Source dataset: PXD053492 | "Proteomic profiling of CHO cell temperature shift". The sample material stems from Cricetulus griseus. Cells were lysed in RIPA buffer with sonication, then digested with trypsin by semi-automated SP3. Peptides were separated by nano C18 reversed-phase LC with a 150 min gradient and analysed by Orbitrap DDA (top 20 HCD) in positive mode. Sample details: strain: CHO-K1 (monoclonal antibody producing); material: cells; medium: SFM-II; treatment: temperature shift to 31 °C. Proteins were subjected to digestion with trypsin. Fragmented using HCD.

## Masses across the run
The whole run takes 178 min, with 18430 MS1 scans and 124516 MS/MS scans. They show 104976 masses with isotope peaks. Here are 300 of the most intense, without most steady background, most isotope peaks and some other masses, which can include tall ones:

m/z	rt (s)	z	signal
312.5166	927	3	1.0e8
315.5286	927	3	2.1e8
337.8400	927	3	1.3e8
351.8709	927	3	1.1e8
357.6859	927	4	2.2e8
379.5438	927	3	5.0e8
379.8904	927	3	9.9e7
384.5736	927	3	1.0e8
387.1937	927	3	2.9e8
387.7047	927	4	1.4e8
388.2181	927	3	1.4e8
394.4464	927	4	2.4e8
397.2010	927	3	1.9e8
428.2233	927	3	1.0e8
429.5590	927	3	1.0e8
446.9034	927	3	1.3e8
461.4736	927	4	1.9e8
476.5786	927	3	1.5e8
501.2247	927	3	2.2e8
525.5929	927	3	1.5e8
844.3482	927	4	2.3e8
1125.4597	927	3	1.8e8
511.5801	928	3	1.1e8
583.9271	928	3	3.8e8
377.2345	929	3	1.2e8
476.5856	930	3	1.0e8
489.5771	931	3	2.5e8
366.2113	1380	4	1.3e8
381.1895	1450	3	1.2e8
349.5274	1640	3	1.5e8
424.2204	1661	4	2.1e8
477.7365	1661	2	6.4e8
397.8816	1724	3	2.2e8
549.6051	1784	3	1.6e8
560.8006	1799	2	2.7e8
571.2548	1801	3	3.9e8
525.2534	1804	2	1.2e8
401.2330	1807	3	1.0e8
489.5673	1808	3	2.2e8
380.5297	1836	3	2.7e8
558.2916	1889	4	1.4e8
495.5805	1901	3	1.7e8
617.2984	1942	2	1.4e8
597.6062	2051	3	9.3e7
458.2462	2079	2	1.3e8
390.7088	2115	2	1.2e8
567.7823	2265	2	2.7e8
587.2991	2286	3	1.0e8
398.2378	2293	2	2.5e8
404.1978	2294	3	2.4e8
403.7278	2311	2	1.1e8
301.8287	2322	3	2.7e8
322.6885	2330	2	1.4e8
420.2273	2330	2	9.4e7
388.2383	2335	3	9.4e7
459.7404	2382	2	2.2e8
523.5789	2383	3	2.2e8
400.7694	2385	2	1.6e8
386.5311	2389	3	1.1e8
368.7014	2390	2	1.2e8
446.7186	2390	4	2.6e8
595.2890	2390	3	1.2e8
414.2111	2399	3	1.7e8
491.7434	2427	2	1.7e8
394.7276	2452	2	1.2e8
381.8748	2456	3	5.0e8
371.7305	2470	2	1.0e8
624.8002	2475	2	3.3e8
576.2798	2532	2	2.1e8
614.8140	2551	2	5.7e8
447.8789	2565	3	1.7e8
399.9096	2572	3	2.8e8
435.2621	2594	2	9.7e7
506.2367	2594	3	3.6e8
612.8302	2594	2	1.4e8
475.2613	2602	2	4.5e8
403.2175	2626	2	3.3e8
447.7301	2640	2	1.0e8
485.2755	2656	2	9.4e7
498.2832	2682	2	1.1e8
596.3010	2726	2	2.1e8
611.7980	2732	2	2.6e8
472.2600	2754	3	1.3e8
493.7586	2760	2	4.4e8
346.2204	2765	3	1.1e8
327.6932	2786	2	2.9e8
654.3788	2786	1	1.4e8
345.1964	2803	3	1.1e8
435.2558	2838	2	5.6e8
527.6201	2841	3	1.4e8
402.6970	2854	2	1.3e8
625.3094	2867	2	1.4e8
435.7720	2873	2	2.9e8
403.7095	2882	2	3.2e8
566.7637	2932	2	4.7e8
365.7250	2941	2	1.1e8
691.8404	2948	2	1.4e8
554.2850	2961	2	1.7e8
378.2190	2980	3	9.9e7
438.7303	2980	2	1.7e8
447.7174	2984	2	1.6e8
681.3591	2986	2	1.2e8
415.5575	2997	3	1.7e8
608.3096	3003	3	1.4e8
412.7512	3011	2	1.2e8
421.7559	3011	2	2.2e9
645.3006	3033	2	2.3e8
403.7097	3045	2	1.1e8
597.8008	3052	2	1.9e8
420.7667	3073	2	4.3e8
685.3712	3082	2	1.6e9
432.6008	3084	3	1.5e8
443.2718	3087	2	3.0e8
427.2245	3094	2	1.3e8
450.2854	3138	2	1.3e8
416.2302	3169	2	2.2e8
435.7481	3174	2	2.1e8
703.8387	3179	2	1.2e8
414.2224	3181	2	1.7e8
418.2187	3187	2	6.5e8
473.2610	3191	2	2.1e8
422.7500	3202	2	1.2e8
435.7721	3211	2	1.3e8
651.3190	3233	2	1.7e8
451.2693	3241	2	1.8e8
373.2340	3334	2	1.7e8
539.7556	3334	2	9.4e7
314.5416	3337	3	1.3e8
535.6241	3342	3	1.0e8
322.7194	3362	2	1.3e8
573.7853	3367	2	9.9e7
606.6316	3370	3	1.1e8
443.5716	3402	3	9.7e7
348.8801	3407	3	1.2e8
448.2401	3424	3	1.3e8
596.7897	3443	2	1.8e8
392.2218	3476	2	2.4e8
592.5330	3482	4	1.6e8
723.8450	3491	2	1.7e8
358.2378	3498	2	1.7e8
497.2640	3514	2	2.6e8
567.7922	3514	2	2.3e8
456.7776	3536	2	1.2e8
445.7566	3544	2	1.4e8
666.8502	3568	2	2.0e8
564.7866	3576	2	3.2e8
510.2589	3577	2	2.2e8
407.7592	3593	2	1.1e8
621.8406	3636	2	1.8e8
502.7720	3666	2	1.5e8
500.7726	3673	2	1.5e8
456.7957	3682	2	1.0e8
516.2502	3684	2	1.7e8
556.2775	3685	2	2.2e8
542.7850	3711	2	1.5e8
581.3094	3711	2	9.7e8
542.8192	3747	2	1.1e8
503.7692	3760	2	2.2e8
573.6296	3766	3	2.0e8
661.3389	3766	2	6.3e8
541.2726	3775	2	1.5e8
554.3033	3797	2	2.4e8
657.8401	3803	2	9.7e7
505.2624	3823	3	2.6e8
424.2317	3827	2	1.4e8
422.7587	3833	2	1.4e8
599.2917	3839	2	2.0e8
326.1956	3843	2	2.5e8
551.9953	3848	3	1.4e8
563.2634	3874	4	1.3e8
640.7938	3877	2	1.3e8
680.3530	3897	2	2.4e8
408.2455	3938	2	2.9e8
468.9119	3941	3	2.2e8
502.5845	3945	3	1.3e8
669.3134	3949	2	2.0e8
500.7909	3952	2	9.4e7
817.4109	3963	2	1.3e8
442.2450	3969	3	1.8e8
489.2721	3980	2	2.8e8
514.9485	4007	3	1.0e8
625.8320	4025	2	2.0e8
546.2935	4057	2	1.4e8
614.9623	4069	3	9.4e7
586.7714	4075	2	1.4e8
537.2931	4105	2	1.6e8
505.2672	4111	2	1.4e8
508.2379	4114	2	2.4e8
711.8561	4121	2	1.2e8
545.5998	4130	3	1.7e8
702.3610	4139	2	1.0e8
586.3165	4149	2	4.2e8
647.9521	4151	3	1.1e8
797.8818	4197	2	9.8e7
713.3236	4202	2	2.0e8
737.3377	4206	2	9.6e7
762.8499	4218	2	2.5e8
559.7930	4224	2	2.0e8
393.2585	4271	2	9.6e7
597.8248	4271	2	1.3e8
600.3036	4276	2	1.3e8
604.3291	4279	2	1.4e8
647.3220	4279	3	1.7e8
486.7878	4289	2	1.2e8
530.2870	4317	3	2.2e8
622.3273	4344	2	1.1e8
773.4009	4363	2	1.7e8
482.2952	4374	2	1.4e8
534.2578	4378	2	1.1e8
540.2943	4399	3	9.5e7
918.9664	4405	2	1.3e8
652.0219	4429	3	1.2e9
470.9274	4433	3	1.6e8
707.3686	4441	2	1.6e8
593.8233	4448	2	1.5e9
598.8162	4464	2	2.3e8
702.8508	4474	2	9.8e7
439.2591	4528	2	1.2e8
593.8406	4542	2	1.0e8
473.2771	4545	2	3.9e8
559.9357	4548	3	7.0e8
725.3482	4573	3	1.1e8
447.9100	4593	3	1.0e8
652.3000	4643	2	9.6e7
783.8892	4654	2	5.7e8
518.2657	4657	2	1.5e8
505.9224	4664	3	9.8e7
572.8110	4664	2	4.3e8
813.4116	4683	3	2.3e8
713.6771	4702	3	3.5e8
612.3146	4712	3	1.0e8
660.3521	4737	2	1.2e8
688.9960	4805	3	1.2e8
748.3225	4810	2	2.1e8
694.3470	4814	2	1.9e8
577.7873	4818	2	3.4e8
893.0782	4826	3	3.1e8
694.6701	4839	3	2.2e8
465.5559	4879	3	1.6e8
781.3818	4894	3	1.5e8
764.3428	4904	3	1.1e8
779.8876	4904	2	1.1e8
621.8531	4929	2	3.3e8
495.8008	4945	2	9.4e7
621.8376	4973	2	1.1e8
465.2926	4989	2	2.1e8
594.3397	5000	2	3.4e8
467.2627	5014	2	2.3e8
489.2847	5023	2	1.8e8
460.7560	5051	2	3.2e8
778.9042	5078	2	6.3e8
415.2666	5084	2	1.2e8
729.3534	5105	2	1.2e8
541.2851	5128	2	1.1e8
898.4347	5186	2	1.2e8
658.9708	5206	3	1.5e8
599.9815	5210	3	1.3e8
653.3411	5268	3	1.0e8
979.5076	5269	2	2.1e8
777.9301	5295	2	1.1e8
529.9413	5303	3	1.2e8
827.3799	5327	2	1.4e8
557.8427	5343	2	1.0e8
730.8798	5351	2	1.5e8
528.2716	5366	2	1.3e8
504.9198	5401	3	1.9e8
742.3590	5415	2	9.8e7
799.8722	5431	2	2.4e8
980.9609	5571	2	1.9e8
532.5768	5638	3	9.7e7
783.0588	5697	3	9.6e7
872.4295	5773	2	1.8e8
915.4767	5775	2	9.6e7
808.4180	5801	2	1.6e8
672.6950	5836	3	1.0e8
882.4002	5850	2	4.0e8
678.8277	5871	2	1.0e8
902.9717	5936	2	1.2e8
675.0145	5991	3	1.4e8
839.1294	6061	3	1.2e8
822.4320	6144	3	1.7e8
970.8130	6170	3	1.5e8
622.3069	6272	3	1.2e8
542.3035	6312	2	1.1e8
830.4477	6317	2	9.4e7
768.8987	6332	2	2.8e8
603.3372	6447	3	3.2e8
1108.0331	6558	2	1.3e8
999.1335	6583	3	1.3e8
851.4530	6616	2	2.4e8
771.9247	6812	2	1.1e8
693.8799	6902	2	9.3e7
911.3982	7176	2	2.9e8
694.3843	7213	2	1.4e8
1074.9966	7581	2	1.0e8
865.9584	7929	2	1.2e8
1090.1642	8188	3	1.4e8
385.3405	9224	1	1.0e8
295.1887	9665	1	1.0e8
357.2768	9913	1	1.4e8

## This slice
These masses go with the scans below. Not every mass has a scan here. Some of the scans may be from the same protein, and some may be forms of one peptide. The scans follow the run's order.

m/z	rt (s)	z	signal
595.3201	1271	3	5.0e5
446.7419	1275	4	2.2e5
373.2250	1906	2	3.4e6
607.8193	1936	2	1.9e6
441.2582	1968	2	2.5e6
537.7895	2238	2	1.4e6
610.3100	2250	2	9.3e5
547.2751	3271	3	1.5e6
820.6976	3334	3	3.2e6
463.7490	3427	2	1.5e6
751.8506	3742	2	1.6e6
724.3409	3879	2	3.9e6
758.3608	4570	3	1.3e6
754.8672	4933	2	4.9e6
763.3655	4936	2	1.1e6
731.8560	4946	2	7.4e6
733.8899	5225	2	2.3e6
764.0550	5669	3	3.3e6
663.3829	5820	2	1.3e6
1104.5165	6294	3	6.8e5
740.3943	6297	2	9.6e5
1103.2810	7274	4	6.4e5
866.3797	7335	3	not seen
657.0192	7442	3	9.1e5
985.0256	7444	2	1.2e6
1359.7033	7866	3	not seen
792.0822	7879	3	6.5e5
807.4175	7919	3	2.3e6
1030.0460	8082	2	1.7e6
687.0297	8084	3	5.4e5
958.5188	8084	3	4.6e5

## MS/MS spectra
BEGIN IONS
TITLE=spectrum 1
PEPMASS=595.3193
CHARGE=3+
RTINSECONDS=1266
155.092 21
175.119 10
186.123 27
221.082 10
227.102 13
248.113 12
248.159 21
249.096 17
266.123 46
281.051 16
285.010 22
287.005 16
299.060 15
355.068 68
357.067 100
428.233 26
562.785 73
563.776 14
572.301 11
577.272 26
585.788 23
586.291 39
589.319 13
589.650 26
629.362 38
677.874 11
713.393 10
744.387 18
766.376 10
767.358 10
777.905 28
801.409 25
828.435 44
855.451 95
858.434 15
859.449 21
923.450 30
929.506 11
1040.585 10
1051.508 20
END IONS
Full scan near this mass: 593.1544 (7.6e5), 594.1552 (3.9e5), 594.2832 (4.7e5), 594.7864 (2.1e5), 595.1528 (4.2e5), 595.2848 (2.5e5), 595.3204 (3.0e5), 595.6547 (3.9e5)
Proposed sequence: KTEAAATAGKPEPNAVTK
Reliability: 0.99
Close rivals: nothing close
Source protein: Microtubule-associated protein (Map4, A0A8C2LVF8)
Assignments: y2 at 248.159 | y8++ at 428.233 | b6 at 572.301 | precursor-H2O+++ at 589.319 | precursor-NH3+++ at 589.650 | y6 at 629.362 | y14++ at 677.874 | y15++ at 713.393 | b8 at 744.387 | y16++ at 777.905 | b9 at 801.409 | y17++ at 828.435 | y8 at 855.451 | b10 at 929.506 | y10 at 1040.585

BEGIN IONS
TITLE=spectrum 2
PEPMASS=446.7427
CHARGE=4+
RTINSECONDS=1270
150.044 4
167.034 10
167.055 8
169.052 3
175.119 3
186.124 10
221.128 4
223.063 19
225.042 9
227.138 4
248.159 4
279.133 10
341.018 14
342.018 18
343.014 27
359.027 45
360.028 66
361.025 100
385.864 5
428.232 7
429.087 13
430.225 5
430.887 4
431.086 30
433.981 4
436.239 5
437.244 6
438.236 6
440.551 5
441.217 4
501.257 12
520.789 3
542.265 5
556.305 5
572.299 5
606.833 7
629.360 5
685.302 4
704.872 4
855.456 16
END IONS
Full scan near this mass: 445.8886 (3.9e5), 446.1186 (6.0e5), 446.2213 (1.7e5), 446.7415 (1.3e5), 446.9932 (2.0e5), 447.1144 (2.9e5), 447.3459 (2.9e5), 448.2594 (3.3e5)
The same neutral mass as scan 1, in a different charge state and at about the same time. Recurring here: scan 1's b6, y2, y6, y8 and y8++.
Proposed sequence: KTEAAATAGKPEPNAVTK
Reliability: 0.90
Close rivals: nothing close
Source protein: Microtubule-associated protein (Map4, A0A8C2LVF8)
Assignments: y2 at 248.159 | b12+++ at 385.864 | y8++ at 428.232 | b4 at 430.225 | b5 at 501.257 | y10++ at 520.789 | y11++ at 556.305 | b6 at 572.299 | y12++ at 606.833 | y6 at 629.360 | y15-NH3++ at 704.872 | y8 at 855.456

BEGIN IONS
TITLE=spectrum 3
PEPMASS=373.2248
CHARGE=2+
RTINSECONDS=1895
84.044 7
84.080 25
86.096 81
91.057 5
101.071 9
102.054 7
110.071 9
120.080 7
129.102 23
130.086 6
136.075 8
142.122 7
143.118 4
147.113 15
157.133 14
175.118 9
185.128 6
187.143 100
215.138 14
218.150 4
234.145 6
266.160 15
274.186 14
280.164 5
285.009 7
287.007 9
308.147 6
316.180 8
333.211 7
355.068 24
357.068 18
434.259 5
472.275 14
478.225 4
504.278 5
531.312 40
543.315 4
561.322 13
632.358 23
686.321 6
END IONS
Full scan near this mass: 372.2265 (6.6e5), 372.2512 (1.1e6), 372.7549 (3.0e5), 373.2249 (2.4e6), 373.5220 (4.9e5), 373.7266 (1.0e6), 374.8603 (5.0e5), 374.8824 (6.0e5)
Proposed sequence: TIPTVSK
Reliability: 0.95
Close rivals: nothing close
Source protein: Microtubule-associated protein (Map4, A0A8C2LVF8)
Assignments: Imm-K-NH3 at 84.080 | Imm-L/I at 86.096 | y1-H2O at 129.102 | y1-NH3 at 130.086 | y1 at 147.113 | a2 at 187.143 | b2 at 215.138 | y2 at 234.145 | y5++ at 266.160 | y3 at 333.211 | y4 at 434.259 | y5 at 531.312

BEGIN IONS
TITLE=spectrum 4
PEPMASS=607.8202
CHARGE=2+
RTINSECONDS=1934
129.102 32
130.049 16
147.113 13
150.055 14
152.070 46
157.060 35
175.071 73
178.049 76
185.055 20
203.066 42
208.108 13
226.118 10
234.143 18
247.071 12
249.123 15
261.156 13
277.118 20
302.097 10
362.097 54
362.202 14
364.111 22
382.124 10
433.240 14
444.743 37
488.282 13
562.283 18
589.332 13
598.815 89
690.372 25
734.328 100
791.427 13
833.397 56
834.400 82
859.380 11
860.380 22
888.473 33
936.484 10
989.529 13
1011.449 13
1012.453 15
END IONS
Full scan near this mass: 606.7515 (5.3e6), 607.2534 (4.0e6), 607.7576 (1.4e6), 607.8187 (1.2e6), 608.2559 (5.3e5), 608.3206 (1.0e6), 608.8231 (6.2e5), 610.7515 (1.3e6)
Proposed sequence: QPTPTTTGGLNK
Reliability: 0.99
Close rivals: nothing close
Source protein: Microtubule-associated protein (Map4, A0A8C2LVF8)
Assignments: y1-H2O at 129.102 | y1 at 147.113 | b2-H2O at 208.108 | b2 at 226.118 | y2 at 261.156 | y9++ at 444.743 | y5 at 488.282 | y6 at 589.332 | precursor-H2O++ at 598.815 | y7 at 690.372 | y8 at 791.427 | y9 at 888.473 | b10-H2O at 936.484 | y10 at 989.529

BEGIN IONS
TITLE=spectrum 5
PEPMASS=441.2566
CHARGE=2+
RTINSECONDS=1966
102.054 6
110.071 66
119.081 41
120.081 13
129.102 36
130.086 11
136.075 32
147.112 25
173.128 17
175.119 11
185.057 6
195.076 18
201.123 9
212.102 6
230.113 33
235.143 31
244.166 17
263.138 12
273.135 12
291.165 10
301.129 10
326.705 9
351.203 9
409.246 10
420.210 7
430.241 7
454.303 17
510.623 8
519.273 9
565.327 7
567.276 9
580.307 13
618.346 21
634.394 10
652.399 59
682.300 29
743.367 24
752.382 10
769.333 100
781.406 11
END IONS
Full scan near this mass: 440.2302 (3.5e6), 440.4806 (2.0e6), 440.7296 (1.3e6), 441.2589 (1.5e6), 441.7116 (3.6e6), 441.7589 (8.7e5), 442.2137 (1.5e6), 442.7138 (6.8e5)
Proposed sequence: TQPTPLPK
Reliability: 0.95
Close rivals: nothing close
Source protein: Microtubule-associated protein (Map4, A0A8C2LVF8)
Assignments: y1-H2O at 129.102 | y1-NH3 at 130.086 | y1 at 147.112 | b2-H2O at 212.102 | b2 at 230.113 | y2 at 244.166 | y6++ at 326.705 | internal-PTPL at 409.246 | y4 at 454.303 | y6-H2O at 634.394 | y6 at 652.399
Probable second peptide in the scan: ISDSEGFK (2+), giving b2 at 201.123 | y3 at 351.203 | y5 at 567.276 | y6 at 682.300 | y7 at 769.333

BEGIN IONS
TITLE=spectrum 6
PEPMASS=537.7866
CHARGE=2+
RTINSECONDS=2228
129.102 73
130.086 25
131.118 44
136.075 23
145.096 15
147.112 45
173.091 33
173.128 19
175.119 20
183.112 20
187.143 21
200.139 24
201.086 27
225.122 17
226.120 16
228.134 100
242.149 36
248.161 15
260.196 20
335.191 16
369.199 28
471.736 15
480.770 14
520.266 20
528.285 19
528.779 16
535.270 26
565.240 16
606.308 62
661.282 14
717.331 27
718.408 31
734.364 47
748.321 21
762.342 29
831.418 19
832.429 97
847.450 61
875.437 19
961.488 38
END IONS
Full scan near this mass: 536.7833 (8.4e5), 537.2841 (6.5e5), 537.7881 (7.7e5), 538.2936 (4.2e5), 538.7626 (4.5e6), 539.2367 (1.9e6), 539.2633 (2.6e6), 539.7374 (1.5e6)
Proposed sequence: INIQAGETTK
Reliability: 0.90
Close rivals: nothing close
Source protein: UbiA prenyltransferase domain-containing protein 1 (Ubiad1, G3IEF0)
Assignments: y1-H2O at 129.102 | y1-NH3 at 130.086 | y1 at 147.112 | a2 at 200.139 | b2 at 228.134 | y2 at 248.161 | y5 at 535.270 | y6 at 606.308 | y7 at 734.364 | y8 at 847.450 | y9 at 961.488

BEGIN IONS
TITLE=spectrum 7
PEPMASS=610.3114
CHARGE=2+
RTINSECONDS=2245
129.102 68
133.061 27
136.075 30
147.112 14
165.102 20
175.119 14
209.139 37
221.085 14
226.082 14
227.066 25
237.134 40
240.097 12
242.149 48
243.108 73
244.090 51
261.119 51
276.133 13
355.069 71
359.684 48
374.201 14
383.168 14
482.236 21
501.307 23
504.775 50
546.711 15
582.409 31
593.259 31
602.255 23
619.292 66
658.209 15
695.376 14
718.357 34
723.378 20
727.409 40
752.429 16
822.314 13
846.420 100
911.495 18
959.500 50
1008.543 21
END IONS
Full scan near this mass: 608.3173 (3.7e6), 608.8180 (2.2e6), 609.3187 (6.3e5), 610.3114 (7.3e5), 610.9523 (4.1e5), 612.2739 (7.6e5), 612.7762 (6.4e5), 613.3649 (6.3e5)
Proposed sequence: HVPGGGNVQIQN
Reliability: 0.99
Close rivals: nothing close
Source protein: Microtubule-associated protein (Map4, A0A8C2LVF8)
Assignments: y1 at 133.061 | a2 at 209.139 | b2 at 237.134 | y2-H2O at 243.108 | y2-NH3 at 244.090 | y2 at 261.119 | b8++ at 359.684 | y3 at 374.201 | internal-PGGGN at 383.168 | internal-PGGGNV at 482.236 | b7 at 619.292 | b8 at 718.357 | b9 at 846.420 | b10 at 959.500

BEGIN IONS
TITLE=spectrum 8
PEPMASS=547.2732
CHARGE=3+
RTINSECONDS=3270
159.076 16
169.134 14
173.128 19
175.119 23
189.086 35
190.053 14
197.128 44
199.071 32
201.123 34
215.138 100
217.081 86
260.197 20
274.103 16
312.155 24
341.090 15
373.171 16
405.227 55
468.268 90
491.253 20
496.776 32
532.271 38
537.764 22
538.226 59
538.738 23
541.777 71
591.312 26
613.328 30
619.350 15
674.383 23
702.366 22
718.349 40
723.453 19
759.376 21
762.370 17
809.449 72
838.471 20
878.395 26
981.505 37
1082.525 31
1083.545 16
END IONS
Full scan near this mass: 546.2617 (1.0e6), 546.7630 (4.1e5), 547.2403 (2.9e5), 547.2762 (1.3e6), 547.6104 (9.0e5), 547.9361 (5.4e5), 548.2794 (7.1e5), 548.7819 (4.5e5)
Proposed sequence: EISEVTGDPVHESIK
Reliability: 0.90
Close rivals: nothing close
Source protein: Malonyl-CoA decarboxylase, mitochondrial (Mlycd, A0A3L7HTW1)
Assignments: a2 at 215.138 | y2 at 260.197 | internal-TGD at 274.103 | b3-H2O at 312.155 | internal-VTGD at 373.171 | y7++ at 405.227 | y9++ at 491.253 | y10++ at 541.777 | y11++ at 591.312 | y5 at 613.328 | y7 at 809.449 | y9 at 981.505

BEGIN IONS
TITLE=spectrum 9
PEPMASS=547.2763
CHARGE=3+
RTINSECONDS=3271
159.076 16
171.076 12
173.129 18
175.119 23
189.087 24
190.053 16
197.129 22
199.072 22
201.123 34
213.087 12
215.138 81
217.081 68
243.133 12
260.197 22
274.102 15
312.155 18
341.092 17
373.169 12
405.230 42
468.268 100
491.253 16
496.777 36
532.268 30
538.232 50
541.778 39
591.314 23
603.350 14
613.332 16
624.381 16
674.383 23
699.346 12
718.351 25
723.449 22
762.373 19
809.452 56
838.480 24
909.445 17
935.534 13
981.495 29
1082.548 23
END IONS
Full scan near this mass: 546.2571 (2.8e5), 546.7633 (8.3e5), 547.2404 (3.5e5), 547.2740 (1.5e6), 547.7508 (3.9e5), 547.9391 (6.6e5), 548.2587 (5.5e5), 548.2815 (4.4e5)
The same precursor as scan 8 and at about the same time. The peaks in common include that scan's y2, y5, y7, y7++, y9, y9++, y10++ and y11++.
Proposed sequence: EISEVTGDPVHESIK
Reliability: 0.99
Close rivals: nothing close
Source protein: Malonyl-CoA decarboxylase, mitochondrial (Mlycd, A0A3L7HTW1)
Assignments: a2 at 215.138 | b2 at 243.133 | y2 at 260.197 | internal-TGD at 274.102 | b3-H2O at 312.155 | internal-VTGD at 373.169 | y7++ at 405.230 | y9++ at 491.253 | y10++ at 541.778 | y11++ at 591.314 | y5 at 613.332 | y13++ at 699.346 | y7 at 809.452 | y9 at 981.495 | y10 at 1082.548

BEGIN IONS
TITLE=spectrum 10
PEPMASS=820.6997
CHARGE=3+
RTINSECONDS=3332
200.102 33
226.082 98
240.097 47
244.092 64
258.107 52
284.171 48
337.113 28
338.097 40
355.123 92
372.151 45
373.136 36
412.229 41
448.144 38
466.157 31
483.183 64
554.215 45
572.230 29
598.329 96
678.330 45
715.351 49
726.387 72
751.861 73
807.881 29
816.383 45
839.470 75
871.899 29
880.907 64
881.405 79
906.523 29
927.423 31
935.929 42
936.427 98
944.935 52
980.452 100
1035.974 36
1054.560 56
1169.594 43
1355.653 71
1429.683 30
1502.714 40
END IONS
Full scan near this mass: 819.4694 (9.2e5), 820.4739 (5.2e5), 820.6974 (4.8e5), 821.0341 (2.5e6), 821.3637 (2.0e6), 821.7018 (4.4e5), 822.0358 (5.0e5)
Proposed sequence: ENEQAQEEFGEDSQLQSVQHK
Reliability: 0.99
Close rivals: nothing close
Source protein: Microtubule-associated protein (Map4, A0A8C2LVF8)
Assignments: internal-QA at 200.102 | b2-H2O at 226.082 | internal-EQ-H2O at 240.097 | b2 at 244.092 | internal-EQ at 258.107 | y2 at 284.171 | b3-H2O at 355.123 | internal-NEQ at 372.151 | b3 at 373.136 | y3 at 412.229 | b4-H2O at 483.183 | b5-H2O at 554.215 | b5 at 572.230 | y5 at 598.329 | y12++ at 678.330 | y6 at 726.387 | y13++ at 751.861 | y14++ at 816.383 | y7 at 839.470 | y15-H2O++ at 871.899 | y15++ at 880.907 | y15++ 13C at 881.405 | y16-H2O++ at 935.929 | y16-NH3++ at 936.427 | y16++ at 944.935 | y17++ at 980.452 | y18-NH3++ at 1035.974 | y9 at 1054.560 | y10 at 1169.594 | y12 at 1355.653 | y13 at 1502.714

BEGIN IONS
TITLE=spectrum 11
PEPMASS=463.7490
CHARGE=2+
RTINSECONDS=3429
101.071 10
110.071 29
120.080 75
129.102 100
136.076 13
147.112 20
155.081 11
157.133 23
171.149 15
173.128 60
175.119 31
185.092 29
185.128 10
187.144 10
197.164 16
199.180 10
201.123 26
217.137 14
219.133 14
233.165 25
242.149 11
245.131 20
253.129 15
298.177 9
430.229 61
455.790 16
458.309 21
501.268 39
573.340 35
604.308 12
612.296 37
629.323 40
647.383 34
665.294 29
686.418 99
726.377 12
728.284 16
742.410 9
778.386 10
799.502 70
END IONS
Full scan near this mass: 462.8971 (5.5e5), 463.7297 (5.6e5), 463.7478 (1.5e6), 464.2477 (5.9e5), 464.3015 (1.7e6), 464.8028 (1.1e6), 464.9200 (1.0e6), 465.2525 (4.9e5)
Proposed sequence: [Acetyl]-AALQAPGEK
Reliability: 0.99
Close rivals: nothing close
Source protein: UbiA prenyltransferase domain-containing protein 1 (Ubiad1, G3IEF0)
Assignments: Imm-Q at 101.071 | y1-H2O at 129.102 | y1 at 147.112 | b2 at 185.092 | b3 at 298.177 | y4 at 430.229 | y5 at 501.268 | y6-NH3 at 612.296 | y6 at 629.323 | y7 at 742.410

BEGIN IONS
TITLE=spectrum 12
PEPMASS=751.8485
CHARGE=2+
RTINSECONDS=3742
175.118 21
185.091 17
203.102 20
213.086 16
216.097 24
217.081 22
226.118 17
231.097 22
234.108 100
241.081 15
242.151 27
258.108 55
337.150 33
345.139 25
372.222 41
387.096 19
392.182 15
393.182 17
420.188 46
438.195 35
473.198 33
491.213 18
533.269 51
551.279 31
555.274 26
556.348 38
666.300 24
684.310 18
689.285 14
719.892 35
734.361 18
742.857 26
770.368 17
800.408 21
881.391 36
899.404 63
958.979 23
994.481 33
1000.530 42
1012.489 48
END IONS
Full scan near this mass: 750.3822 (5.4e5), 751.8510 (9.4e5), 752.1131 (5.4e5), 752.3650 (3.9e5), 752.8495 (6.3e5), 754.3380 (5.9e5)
Proposed sequence: EPQTLDSQIQETN
Reliability: 0.90
Close rivals: nothing close
Source protein: Microtubule-associated protein (Map4, A0A8C2LVF8)
Assignments: internal-ET-CO at 203.102 | internal-ET-H2O at 213.086 | y2-H2O at 216.097 | y2-NH3 at 217.081 | internal-PQ at 226.118 | internal-ET at 231.097 | y2 at 234.108 | internal-QI at 242.151 | internal-QE at 258.108 | b3-H2O at 337.150 | y3-H2O at 345.139 | b4-H2O at 438.195 | y4-H2O at 473.198 | y4 at 491.213 | b5-H2O at 551.279 | internal-PQTLD at 555.274 | b6-H2O at 666.300 | b6 at 684.310 | b8-H2O at 881.391 | b8 at 899.404 | b9-H2O at 994.481 | b9 at 1012.489

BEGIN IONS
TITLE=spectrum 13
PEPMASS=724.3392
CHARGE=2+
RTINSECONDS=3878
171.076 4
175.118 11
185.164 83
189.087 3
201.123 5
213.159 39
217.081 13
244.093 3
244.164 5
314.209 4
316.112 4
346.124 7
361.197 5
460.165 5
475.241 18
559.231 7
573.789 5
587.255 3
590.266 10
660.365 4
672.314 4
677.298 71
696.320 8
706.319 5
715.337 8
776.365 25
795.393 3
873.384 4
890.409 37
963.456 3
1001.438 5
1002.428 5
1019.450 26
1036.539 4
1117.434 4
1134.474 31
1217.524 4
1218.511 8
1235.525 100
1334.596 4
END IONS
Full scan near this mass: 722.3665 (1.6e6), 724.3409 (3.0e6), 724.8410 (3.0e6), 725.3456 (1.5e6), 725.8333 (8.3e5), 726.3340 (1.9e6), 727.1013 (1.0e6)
Proposed sequence: LVTDENVSDNWR
Reliability: 0.99
Close rivals: nothing close
Source protein: Low molecular weight phosphotyrosine protein phosphatase (Acp1, A0A8C2LH05)
Assignments: y1 at 175.118 | a2 at 185.164 | internal-TD-CO at 189.087 | internal-VT at 201.123 | b2 at 213.159 | internal-TD at 217.081 | internal-EN at 244.093 | b3 at 314.209 | internal-TDE at 346.124 | y2 at 361.197 | internal-TDEN at 460.165 | y3 at 475.241 | y9-NH3++ at 559.231 | y4 at 590.266 | b6 at 672.314 | y5 at 677.298 | precursor-H2O++ at 715.337 | y6 at 776.365 | y7-NH3 at 873.384 | y7 at 890.409 | y8-H2O at 1001.438 | y8-NH3 at 1002.428 | y8 at 1019.450 | y9 at 1134.474 | y10-H2O at 1217.524 | y10 at 1235.525 | y11 at 1334.596

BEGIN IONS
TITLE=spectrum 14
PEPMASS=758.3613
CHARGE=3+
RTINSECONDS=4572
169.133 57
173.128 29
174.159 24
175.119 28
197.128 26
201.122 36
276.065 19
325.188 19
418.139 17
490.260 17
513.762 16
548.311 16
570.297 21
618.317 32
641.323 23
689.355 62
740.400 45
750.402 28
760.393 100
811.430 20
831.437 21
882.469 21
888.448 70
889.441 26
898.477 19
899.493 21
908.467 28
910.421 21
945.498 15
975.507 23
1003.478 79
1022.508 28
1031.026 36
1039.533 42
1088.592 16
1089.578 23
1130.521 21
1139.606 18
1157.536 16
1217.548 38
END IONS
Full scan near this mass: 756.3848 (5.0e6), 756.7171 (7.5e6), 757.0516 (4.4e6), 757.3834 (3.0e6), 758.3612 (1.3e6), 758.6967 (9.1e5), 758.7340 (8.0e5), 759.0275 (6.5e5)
Proposed sequence: LAQEGAAVAAC[Carbamidomethyl]DLDGAAAQDTVR
Reliability: 0.99
Close rivals: nothing close
Source protein: Estradiol 17-beta-dehydrogenase 8 (I79_013175, G3HQR9)
Assignments: internal-TV-CO at 173.128 | y1 at 175.119 | internal-TV at 201.122 | internal-C[Carbamidomethyl]D at 276.065 | internal-AAC[Carbamidomethyl]D at 418.139 | y4 at 490.260 | b6 at 570.297 | y5 at 618.317 | b7 at 641.323 | y6 at 689.355 | b8 at 740.400 | y7 at 760.393 | b9 at 811.430 | y8 at 831.437 | b10 at 882.469 | y9 at 888.448 | y10 at 1003.478 | b12 at 1157.536

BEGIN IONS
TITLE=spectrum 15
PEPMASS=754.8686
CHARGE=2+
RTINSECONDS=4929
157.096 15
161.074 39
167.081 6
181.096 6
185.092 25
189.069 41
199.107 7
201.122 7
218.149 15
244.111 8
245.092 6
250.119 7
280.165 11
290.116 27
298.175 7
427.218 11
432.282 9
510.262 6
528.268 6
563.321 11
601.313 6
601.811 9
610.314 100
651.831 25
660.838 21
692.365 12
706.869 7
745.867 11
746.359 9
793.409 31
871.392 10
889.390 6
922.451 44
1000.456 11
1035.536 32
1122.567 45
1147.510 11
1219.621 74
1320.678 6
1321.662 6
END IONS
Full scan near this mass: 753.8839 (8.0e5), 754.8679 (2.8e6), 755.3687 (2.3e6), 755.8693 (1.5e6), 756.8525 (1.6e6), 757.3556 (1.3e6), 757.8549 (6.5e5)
Proposed sequence: GMTPSLETEMTLAK
Reliability: 0.99
Close rivals: nothing close
Source protein: Microtubule-associated protein (Map4, A0A8C2LVF8)
Assignments: internal-PS-CO at 157.096 | a2 at 161.074 | internal-PS-H2O at 167.081 | internal-TP-H2O at 181.096 | internal-PS at 185.092 | b2 at 189.069 | internal-TP at 199.107 | y2-NH3 at 201.122 | y2 at 218.149 | internal-PSL-H2O at 280.165 | b3 at 290.116 | internal-PSL at 298.175 | internal-PSLE at 427.218 | y4 at 432.282 | internal-PSLET at 528.268 | y5 at 563.321 | y11-H2O++ at 601.313 | y11++ at 610.314 | y12-H2O++ at 651.831 | y12++ at 660.838 | y6 at 692.365 | precursor-H2O++ at 745.867 | precursor-NH3++ at 746.359 | y7 at 793.409 | y8 at 922.451 | y9 at 1035.536 | y10 at 1122.567 | y11 at 1219.621 | y12 at 1320.678

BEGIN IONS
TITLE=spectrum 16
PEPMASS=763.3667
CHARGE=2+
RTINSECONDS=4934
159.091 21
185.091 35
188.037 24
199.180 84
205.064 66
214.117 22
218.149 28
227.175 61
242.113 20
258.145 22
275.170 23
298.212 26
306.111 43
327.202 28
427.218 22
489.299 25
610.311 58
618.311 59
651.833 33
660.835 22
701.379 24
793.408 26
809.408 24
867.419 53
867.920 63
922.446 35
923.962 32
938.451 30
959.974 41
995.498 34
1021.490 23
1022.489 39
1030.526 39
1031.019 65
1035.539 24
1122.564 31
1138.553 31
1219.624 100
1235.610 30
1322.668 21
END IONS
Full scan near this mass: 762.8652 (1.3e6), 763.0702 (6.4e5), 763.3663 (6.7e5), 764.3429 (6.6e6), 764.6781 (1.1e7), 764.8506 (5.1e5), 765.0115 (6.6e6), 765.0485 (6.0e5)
Proposed sequence: GM[Oxidation]TPSLETEMTLAK with an M+1 precursor
Reliability: 0.99
Close rivals: nothing close
Source protein: Microtubule-associated protein (Map4, A0A8C2LVF8)
Assignments: b2 at 205.064 | y2 at 218.149 | b3-CH4SO at 242.113 | b3 at 306.111 | internal-PSLE at 427.218 | y11++ at 610.311 | y12-H2O++ at 651.833 | y12++ at 660.835 | y7 at 793.408 | y8 at 922.446 | y9 at 1035.539 | y10 at 1122.564 | y11 at 1219.624

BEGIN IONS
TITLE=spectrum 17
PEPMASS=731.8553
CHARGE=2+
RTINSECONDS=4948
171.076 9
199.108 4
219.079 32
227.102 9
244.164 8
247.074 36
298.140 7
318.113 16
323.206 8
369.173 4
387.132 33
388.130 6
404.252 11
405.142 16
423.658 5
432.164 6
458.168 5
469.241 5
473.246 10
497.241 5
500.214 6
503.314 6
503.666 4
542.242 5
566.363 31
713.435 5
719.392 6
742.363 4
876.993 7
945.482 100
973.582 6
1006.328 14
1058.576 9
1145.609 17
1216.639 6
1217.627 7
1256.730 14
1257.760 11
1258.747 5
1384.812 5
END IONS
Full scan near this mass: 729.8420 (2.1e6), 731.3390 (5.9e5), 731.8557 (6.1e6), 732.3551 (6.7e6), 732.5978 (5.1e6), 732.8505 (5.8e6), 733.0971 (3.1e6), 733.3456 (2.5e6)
Proposed sequence: DMASLPESEVSLGK
Reliability: 0.99
Close rivals: nothing close
Source protein: Microtubule-associated protein (Map4, A0A8C2LVF8)
Assignments: internal-PE-CO at 199.108 | a2 at 219.079 | internal-PE at 227.102 | b2 at 247.074 | b3 at 318.113 | b4-H2O at 387.132 | y4 at 404.252 | b4 at 405.142 | y9++ at 473.246 | b5-H2O at 500.214 | y5 at 503.314 | internal-PESEV at 542.242 | y7 at 719.392 | y9 at 945.482 | y10 at 1058.576 | y11 at 1145.609 | y12 at 1216.639

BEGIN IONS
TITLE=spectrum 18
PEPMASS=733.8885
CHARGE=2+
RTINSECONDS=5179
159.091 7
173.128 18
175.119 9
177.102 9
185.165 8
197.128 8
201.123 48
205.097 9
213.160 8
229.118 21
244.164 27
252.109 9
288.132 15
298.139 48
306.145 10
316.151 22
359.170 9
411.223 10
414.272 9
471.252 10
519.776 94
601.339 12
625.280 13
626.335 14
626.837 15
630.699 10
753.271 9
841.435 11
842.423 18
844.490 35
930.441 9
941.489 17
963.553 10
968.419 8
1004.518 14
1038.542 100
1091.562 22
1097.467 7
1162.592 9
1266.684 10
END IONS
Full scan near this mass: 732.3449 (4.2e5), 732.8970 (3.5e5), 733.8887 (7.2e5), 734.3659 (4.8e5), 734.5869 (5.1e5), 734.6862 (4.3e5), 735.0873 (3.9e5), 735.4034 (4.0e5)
Proposed sequence: DISLPPETEAPLGK
Reliability: 0.90
Close rivals: nothing close
Source protein: Microtubule-associated protein (Map4, A0A8C2LVF8)
Assignments: a2 at 201.123 | b2 at 229.118 | b3-H2O at 298.139 | b3 at 316.151 | b4-H2O at 411.223 | y4 at 414.272 | y9++ at 471.252 | y10++ at 519.776 | internal-PPETEA at 625.280 | y9 at 941.489 | y10 at 1038.542

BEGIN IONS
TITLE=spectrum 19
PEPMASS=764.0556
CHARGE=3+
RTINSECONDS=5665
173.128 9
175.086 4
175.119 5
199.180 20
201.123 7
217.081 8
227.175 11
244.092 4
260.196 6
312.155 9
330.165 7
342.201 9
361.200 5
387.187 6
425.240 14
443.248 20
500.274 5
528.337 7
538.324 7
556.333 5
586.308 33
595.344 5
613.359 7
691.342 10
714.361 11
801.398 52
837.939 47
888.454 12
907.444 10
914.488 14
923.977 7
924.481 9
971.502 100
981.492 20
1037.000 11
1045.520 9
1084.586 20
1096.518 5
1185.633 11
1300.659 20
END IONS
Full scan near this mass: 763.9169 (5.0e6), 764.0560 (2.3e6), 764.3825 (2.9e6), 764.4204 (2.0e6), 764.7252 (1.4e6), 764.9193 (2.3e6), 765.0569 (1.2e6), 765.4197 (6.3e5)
Proposed sequence: VTQDATPGSALDKVTASLC[Carbamidomethyl]DLK
Reliability: 0.90
Close rivals: nothing close
Source protein: Hydroxymethylglutaryl-CoA synthase, cytoplasmic (HMGCS1, P13704)
Assignments: a2 at 173.128 | b2 at 201.123 | y2 at 260.196 | b3-NH3 at 312.155 | internal-SALD at 387.187 | y16++ at 837.939 | y17++ at 888.454 | y8 at 907.444 | y18++ at 923.977 | y18++ 13C at 924.481 | y19++ at 981.492 | y20-NH3++ at 1037.000 | y20++ at 1045.520
Probable second peptide in the scan: LLDTIGISQPQWR (2+), giving y1 at 175.119 | b2 at 227.175 | b3 at 342.201 | y2 at 361.200 | b4 at 443.248 | b5 at 556.333 | y4 at 586.308 | y5 at 714.361 | y6 at 801.398 | y8 at 971.502 | y9 at 1084.586 | y10 at 1185.633 | y11 at 1300.659

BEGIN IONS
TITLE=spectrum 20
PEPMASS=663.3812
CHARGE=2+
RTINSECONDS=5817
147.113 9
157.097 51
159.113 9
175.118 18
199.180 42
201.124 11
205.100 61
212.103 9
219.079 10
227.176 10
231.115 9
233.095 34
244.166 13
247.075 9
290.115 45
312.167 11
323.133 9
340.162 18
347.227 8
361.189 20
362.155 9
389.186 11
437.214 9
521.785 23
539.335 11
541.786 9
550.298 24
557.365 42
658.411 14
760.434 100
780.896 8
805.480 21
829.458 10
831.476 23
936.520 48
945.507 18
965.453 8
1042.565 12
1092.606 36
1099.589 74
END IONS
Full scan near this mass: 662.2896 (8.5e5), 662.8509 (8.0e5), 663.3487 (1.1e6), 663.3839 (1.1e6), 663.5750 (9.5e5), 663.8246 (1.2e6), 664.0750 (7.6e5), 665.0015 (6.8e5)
Proposed sequence: LIGPNAPLIFDR
Reliability: 0.99
Close rivals: nothing close
Source protein: Hydroxymethylglutaryl-CoA synthase, cytoplasmic (HMGCS1, P13704)
Assignments: y1 at 175.118 | a2 at 199.180 | b2 at 227.176 | internal-GPNA at 340.162 | y3 at 437.214 | y9++ at 521.785 | y10-NH3++ at 541.786 | y4 at 550.298 | y6 at 760.434 | y7 at 831.476 | y8 at 945.507 | y9 at 1042.565 | y10 at 1099.589

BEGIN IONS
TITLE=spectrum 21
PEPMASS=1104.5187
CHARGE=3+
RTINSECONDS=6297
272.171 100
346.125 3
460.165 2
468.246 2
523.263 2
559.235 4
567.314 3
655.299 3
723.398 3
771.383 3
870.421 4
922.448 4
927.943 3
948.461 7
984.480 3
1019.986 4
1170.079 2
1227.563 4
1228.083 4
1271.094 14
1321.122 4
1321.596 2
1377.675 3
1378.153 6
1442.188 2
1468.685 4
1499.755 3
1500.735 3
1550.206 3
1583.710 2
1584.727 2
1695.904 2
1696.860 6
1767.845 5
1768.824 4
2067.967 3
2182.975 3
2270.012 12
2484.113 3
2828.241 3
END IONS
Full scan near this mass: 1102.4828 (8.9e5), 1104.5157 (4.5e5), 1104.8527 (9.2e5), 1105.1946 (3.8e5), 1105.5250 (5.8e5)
Proposed sequence: LVTDENVSDNWAIDSSAVSDWNVGRPPDPR
Reliability: 0.90
Close rivals: nothing close
Source protein: a variant or close relative of Low molecular weight phosphotyrosine protein phosphatase (Acp1, A0A8C2LH05)
Assignments: y2 at 272.171 | internal-TDE at 346.125 | internal-TDEN at 460.165 | b6-NH3 at 655.299 | b7 at 771.383 | y16++ at 870.421 | y17++ at 927.943 | y18++ at 984.480 | y19++ at 1019.986 | y21++ at 1170.079 | y22++ at 1227.563 | y23++ at 1271.094 | y12-H2O at 1377.675 | y26++ at 1442.188 | y28++ at 1550.206

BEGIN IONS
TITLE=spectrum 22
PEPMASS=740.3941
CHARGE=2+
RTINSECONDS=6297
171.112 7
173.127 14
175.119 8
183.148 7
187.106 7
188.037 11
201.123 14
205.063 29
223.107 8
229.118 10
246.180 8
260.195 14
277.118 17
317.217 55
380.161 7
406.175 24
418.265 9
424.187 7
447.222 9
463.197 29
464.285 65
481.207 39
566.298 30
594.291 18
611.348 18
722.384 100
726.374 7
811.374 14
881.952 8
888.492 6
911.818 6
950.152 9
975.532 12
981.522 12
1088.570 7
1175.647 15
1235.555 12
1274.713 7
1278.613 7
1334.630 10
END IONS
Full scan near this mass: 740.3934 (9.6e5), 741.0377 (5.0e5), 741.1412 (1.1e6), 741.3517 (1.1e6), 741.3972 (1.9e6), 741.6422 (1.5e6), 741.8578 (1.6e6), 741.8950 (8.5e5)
Proposed sequence: GM[Oxidation]VSLSEIEVSLAK with an M+1 precursor
Reliability: 0.80
Close rivals: other (confidence 0.20)
Source protein: Microtubule-associated protein (Map4, A0A8C2LVF8), if the peptide is right
Assignments: y2-NH3 at 201.123 | b2 at 205.063 | y4 at 418.265 | y8 at 888.492 | y9 at 975.532 | y11 at 1175.647 | y12 at 1274.713

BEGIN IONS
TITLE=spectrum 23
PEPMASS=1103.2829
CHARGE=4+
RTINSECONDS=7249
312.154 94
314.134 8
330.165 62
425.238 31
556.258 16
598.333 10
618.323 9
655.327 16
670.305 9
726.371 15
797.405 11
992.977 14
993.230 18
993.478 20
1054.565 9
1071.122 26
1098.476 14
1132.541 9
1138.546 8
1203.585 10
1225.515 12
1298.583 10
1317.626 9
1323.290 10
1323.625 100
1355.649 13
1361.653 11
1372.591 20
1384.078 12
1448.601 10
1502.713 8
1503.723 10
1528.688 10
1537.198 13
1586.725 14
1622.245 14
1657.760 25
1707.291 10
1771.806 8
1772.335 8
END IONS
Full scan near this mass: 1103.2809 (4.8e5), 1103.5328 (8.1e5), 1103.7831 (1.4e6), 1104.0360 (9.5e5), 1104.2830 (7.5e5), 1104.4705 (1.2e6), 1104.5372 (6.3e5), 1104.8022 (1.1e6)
Against scan 10, this peptide measures about 1950.03 Da heavier. Shared peaks include scan 10's y5, y9, y12 and y13.
Proposed sequence: DITLPSELEVAAVQIENKENEQAQEEFGEDSQLQSVQHK
Reliability: 0.60
Close rivals: other (confidence 0.40)
Source protein: Microtubule-associated protein (Map4, A0A8C2LVF8), if the peptide is right
Assignments: b3-H2O at 312.154 | internal-PSE at 314.134 | b3 at 330.165 | b4-H2O at 425.238 | internal-PSELE at 556.258 | y5 at 598.333 | internal-PSELEV at 655.327 | y9 at 1054.565 | y35+++ at 1323.290 | y12 at 1355.649 | y13 at 1502.713 | y13 13C at 1503.723

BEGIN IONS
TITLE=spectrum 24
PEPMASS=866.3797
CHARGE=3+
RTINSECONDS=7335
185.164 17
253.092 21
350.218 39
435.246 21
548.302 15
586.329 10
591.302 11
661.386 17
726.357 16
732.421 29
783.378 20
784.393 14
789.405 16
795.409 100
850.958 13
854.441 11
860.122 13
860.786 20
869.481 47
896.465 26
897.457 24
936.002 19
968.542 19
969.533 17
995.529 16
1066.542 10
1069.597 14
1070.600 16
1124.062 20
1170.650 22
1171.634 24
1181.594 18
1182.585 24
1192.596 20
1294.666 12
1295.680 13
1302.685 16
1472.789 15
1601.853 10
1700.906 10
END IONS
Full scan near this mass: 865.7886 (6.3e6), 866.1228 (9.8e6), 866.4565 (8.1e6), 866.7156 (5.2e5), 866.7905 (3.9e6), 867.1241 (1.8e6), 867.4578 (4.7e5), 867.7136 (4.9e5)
Proposed sequence: not identified
Some peaks fit a peptide that may have been co-isolated: VIHDNFGIVEGLMTTVHAITATQK (3+), giving b3 at 350.218 | y5 at 548.302 | y6 at 661.386 | b6 at 726.357 | y7 at 732.421 | b7 at 783.378 | y8 at 869.481 | b8 at 896.465 | b9 at 995.529 | y10 at 1069.597 | y11 at 1170.650 | b11 at 1181.594

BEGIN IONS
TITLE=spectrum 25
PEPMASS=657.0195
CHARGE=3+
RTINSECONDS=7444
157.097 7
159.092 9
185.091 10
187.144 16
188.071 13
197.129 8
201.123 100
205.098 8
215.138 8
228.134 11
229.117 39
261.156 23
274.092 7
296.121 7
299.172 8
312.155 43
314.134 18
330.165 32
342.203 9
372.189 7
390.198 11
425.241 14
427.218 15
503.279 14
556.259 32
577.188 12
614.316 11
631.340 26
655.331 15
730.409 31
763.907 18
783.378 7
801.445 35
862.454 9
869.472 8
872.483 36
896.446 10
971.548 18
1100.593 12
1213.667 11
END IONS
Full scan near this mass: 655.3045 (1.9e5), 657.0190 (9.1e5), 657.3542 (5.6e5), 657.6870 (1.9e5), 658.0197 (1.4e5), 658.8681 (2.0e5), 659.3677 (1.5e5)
Proposed sequence: DITLPSELEVAAVQIENK
Reliability: 0.99
Close rivals: nothing close
Source protein: Microtubule-associated protein (Map4, A0A8C2LVF8)
Assignments: internal-PS-CO at 157.097 | internal-PS at 185.091 | internal-IT-CO at 187.144 | internal-IT-H2O at 197.129 | a2 at 201.123 | internal-IT at 215.138 | internal-VQ at 228.134 | b2 at 229.117 | y2 at 261.156 | internal-PSE-H2O at 296.121 | internal-AVQ at 299.172 | b3-H2O at 312.155 | internal-PSE at 314.134 | b3 at 330.165 | internal-LEV at 342.203 | y3-H2O at 372.189 | y3 at 390.198 | b4-H2O at 425.241 | internal-LPSE at 427.218 | y4 at 503.279 | internal-PSELE at 556.259 | y5-NH3 at 614.316 | y5 at 631.340 | internal-PSELEV at 655.331 | y6 at 730.409 | y14++ at 763.907 | y7 at 801.445 | y16-NH3++ at 862.454 | y8 at 872.483 | y9 at 971.548 | y10 at 1100.593 | y11 at 1213.667

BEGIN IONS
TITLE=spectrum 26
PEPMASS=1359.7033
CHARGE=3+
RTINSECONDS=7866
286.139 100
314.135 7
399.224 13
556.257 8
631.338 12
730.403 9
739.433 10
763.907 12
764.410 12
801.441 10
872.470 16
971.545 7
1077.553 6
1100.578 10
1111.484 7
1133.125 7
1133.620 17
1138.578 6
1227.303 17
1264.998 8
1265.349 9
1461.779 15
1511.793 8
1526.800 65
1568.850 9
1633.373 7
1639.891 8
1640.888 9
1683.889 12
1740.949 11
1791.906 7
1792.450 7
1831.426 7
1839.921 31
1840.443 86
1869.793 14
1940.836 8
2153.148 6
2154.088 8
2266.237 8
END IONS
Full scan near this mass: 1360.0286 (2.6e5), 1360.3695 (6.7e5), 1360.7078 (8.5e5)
Relative to scan 25, the neutral mass is about 2108.05 Da heavier. Shared peaks include that scan's y5, y6, y7, y8, y9, y10 and y14++.
Proposed sequence: DAVLPSETELTLDNNVTPAKDITLPSELEVAAVQIENK
Reliability: 0.90
Close rivals: nothing close
Source protein: Microtubule-associated protein (Map4, A0A8C2LVF8)
Assignments: b3 at 286.139 | internal-PSE at 314.135 | b4 at 399.224 | internal-PSELE at 556.257 | y5 at 631.338 | y6 at 730.403 | y14++ at 763.907 | y14++ 13C at 764.410 | y7 at 801.441 | y8 at 872.470 | y9 at 971.545 | y10 at 1100.578 | y21++ at 1133.125 | y21++ 13C at 1133.620 | b11-H2O at 1138.578 | y28++ at 1511.793 | y14 at 1526.800 | y15 at 1639.891 | y15 13C at 1640.888 | y16 at 1740.949 | y34-NH3++ at 1831.426 | y34++ at 1839.921

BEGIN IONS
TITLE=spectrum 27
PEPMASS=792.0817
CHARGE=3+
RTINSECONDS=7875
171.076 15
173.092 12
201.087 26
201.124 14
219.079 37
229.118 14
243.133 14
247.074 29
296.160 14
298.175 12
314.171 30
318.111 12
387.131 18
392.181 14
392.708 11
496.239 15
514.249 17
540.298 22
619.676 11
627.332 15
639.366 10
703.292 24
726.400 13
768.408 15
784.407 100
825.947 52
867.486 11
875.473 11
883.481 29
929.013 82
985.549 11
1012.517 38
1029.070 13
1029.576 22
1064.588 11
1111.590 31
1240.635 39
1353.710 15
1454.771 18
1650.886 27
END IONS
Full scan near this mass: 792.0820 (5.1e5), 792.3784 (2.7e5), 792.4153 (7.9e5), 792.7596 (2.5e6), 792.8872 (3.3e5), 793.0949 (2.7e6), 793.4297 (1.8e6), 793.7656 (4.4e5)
Relative to scan 17, this peptide measures about 911.53 Da heavier. Shared peaks include scan 17's b2 and b3. Shifted by that mass, divided by the ion's charge: that scan's y9++ to 929.013 (y17++ here).
Proposed sequence: DMASLPESEVSLGKEVVTLLEK
Reliability: 0.60
Close rivals: other (confidence 0.40)
Source protein: Microtubule-associated protein (Map4, A0A8C2LVF8), if the peptide is right
Assignments: a2 at 219.079 | b2 at 247.074 | internal-SLP at 298.175 | b3 at 318.111 | b4-H2O at 387.131 | y17++ at 929.013 | y18++ at 985.549 | y19++ at 1029.070 | y19++ 13C at 1029.576 | y20++ at 1064.588
Probable second peptide in the scan: EALEALVPVTIEVEVPFDLHR (3+), giving b2 at 201.087 | b3 at 314.171 | b5 at 514.249 | b6 at 627.332 | b7 at 726.400 | y6 at 784.407 | y7 at 883.481 | y8 at 1012.517 | y9 at 1111.590 | y10 at 1240.635 | y11 at 1353.710 | y14 at 1650.886

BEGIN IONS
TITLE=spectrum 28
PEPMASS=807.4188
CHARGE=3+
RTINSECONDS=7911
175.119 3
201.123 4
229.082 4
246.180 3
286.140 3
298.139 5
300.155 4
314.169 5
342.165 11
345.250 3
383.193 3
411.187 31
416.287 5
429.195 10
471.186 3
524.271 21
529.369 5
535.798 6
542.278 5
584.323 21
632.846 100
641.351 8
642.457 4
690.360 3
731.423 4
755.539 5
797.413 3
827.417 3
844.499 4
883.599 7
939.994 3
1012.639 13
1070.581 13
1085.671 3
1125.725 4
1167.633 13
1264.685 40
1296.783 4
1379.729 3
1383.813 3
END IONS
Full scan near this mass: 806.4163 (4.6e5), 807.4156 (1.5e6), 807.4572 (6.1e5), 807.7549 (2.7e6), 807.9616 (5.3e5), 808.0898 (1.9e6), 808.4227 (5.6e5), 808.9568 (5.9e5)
Proposed sequence: [Acetyl]-ADLSLVDALTDPPPEIEGEIKR
Reliability: 0.99
Close rivals: nothing close
Source protein: Microtubule-associated protein (Map4, A0A8C2LVF8)
Assignments: y1 at 175.119 | internal-LS at 201.123 | b2 at 229.082 | internal-VDA at 286.140 | internal-DAL at 300.155 | a3 at 314.169 | b3 at 342.165 | b4-H2O at 411.187 | b4 at 429.195 | b5-H2O at 524.271 | y9++ at 535.798 | b5 at 542.278 | y10++ at 584.323 | y11++ at 632.846 | b6 at 641.351 | y12++ at 690.360 | b8 at 827.417 | y7 at 844.499 | y17++ at 939.994 | y9 at 1070.581 | y10 at 1167.633 | y11 at 1264.685 | y12 at 1379.729
Probable second peptide in the scan: ETSGNLEQLLLAVVK (2+), giving y2 at 246.180 | y3 at 345.250 | y4 at 416.287 | y5 at 529.369 | y6 at 642.457 | y7 at 755.539 | y8 at 883.599 | y9 at 1012.639 | y10 at 1125.725 | y12 at 1296.783 | y13 at 1383.813

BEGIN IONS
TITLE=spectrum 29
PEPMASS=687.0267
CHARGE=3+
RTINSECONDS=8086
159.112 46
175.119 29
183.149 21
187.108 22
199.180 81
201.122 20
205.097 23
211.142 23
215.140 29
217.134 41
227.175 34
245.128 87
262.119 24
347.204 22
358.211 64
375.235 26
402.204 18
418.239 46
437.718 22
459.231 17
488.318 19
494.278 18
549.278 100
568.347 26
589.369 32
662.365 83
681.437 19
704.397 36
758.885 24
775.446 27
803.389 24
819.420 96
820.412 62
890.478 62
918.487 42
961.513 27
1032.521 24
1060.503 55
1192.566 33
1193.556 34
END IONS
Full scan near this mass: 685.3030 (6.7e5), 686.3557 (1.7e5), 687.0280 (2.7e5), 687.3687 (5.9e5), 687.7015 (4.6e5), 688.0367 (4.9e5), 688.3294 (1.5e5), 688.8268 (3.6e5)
Proposed sequence: SVPFLPLLGGC[Carbamidomethyl]VDDTILSR
Reliability: 0.90
Close rivals: nothing close
Source protein: Large ribosomal subunit protein uL10m (H671_7g18574, A0A061HWA5)
Assignments: a2 at 159.112 | y1 at 175.119 | b2 at 187.108 | y2-NH3 at 245.128 | y3-NH3 at 358.211 | y3 at 375.235 | y4 at 488.318 | internal-PFLPL at 568.347 | y5 at 589.369 | internal-PFLPLL at 681.437 | y6 at 704.397 | y7 at 819.420 | y8 at 918.487 | y9-H2O at 1060.503 | y11 at 1192.566

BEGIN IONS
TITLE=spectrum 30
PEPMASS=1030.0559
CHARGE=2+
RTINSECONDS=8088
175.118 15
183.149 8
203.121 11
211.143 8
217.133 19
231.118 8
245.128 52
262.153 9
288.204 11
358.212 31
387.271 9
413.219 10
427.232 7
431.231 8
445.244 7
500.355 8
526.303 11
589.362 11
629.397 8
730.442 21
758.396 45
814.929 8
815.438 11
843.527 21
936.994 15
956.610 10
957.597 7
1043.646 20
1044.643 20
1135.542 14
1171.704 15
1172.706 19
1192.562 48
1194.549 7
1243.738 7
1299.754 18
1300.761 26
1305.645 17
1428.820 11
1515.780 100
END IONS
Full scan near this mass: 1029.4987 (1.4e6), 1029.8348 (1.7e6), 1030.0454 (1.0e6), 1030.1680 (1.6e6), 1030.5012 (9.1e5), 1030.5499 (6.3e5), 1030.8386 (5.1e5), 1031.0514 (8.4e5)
Same neutral mass as scan 29, at another charge and at about the same time. Shared peaks include that scan's y1, y5 and y11.
Proposed sequence: SVPFLPLLGGC[Carbamidomethyl]VDDTILSR
Reliability: 0.90
Close rivals: nothing close
Source protein: Large ribosomal subunit protein uL10m (H671_7g18574, A0A061HWA5)
Assignments: y1 at 175.118 | internal-LP-CO at 183.149 | internal-LP at 211.143 | y2-NH3 at 245.128 | y2 at 262.153 | y3-NH3 at 358.212 | b4-H2O at 413.219 | b4 at 431.231 | b5-H2O at 526.303 | y5 at 589.362 | y14++ at 758.396 | y15++ at 814.929 | y15++ 13C at 815.438 | y17++ at 936.994 | y10 at 1135.542 | y11 at 1192.562 | y12 at 1305.645 | y14 at 1515.780

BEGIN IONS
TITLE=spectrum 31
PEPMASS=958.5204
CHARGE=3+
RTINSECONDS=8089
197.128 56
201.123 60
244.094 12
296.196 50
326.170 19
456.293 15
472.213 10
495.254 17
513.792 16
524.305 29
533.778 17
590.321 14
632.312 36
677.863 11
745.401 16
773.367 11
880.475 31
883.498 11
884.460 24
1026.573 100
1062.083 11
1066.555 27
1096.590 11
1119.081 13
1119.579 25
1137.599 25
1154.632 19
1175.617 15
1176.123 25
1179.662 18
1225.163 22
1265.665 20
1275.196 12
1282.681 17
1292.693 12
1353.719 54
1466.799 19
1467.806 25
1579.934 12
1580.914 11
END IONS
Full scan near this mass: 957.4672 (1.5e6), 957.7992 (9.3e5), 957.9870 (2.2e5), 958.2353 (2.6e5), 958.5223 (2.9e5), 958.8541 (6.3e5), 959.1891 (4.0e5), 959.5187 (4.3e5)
Proposed sequence: DIPVVIDADGLWLIAQQPALIHGYQK
Reliability: 0.99
Close rivals: nothing close
Source protein: ATP-dependent (S)-NAD(P)H-hydrate dehydratase (Naxd, A0A8C2M7B4)
Assignments: internal-PV at 197.128 | a2 at 201.123 | internal-ADG at 244.094 | internal-PVV at 296.196 | b3 at 326.170 | y4 at 495.254 | y9++ at 513.792 | b5 at 524.305 | y5 at 632.312 | y6 at 745.401 | y15++ at 883.498 | y9 at 1026.573 | y20++ at 1119.081 | y20++ 13C at 1119.579 | y10-NH3 at 1137.599 | y10 at 1154.632 | y21++ at 1175.617 | y21++ 13C at 1176.123 | y22++ at 1225.163 | y11-NH3 at 1265.665 | y11 at 1282.681 | y12 at 1353.719 | y13 at 1466.799 | y13 13C at 1467.806

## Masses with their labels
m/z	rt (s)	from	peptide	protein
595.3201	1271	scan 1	KTEAAATAGKPEPNAVTK	Map4
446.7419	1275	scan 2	KTEAAATAGKPEPNAVTK	Map4
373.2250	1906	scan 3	TIPTVSK	Map4
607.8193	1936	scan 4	QPTPTTTGGLNK	Map4
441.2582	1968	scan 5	TQPTPLPK	Map4
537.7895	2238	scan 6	INIQAGETTK	Ubiad1
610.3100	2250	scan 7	HVPGGGNVQIQN	Map4
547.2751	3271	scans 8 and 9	EISEVTGDPVHESIK	Mlycd
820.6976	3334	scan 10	ENEQAQEEFGEDSQLQSVQHK	Map4
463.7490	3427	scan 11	[Acetyl]-AALQAPGEK	Ubiad1
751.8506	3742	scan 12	EPQTLDSQIQETN	Map4
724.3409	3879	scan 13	LVTDENVSDNWR	Acp1
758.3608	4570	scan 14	LAQEGAAVAAC[Carbamidomethyl]DLDGAAAQDTVR	Estradiol 17-beta-dehydrogenase 8 (G3HQR9)
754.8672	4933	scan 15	GMTPSLETEMTLAK	Map4
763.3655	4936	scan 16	GM[Oxidation]TPSLETEMTLAK with an M+1 precursor	Map4
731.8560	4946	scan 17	DMASLPESEVSLGK	Map4
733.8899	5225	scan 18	DISLPPETEAPLGK	Map4
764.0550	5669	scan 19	VTQDATPGSALDKVTASLC[Carbamidomethyl]DLK	HMGCS1
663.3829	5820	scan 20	LIGPNAPLIFDR	HMGCS1
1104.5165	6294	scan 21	LVTDENVSDNWAIDSSAVSDWNVGRPPDPR	a variant or close relative of Acp1
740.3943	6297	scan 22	GM[Oxidation]VSLSEIEVSLAK with an M+1 precursor (uncertain)	Map4, if the peptide is right
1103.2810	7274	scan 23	DITLPSELEVAAVQIENKENEQAQEEFGEDSQLQSVQHK (uncertain)	Map4, if the peptide is right
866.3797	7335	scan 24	unknown	-
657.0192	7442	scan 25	DITLPSELEVAAVQIENK	Map4
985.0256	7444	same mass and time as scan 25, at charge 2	DITLPSELEVAAVQIENK	Map4
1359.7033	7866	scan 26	DAVLPSETELTLDNNVTPAKDITLPSELEVAAVQIENK	Map4
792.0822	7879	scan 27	DMASLPESEVSLGKEVVTLLEK (uncertain)	Map4, if the peptide is right
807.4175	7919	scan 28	[Acetyl]-ADLSLVDALTDPPPEIEGEIKR	Map4
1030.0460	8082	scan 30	SVPFLPLLGGC[Carbamidomethyl]VDDTILSR	Large ribosomal subunit protein uL10m (A0A061HWA5)
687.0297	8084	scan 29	SVPFLPLLGGC[Carbamidomethyl]VDDTILSR	Large ribosomal subunit protein uL10m (A0A061HWA5)
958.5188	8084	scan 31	DIPVVIDADGLWLIAQQPALIHGYQK	Naxd

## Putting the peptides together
- Scans 1, 2, 3, 4, 5, 7, 10, 12, 15, 16, 17, 18, 25, 26 and 28: 13 peptides of Microtubule-associated protein (Map4, A0A8C2LVF8). These scans cover residues 2-23, 435-448, 463-476, 506-578, 680-699, 764-770, 920-937, 977-988 and 1100-1112 of its 1112 residues. Scans 22, 23 and 27 may belong here too.
- Scans 6 and 11: 2 peptides of UbiA prenyltransferase domain-containing protein 1 (Ubiad1, G3IEF0). These scans cover residues 2-20 of its 338 residues.
- Scans 13 and 21: 2 peptides of Low molecular weight phosphotyrosine protein phosphatase (Acp1, A0A8C2LH05) or of its close relatives.
- Scans 19 and 20: 2 peptides of Hydroxymethylglutaryl-CoA synthase, cytoplasmic (HMGCS1, P13704). These scans cover residues 180-191 and 388-409 of its 520 residues.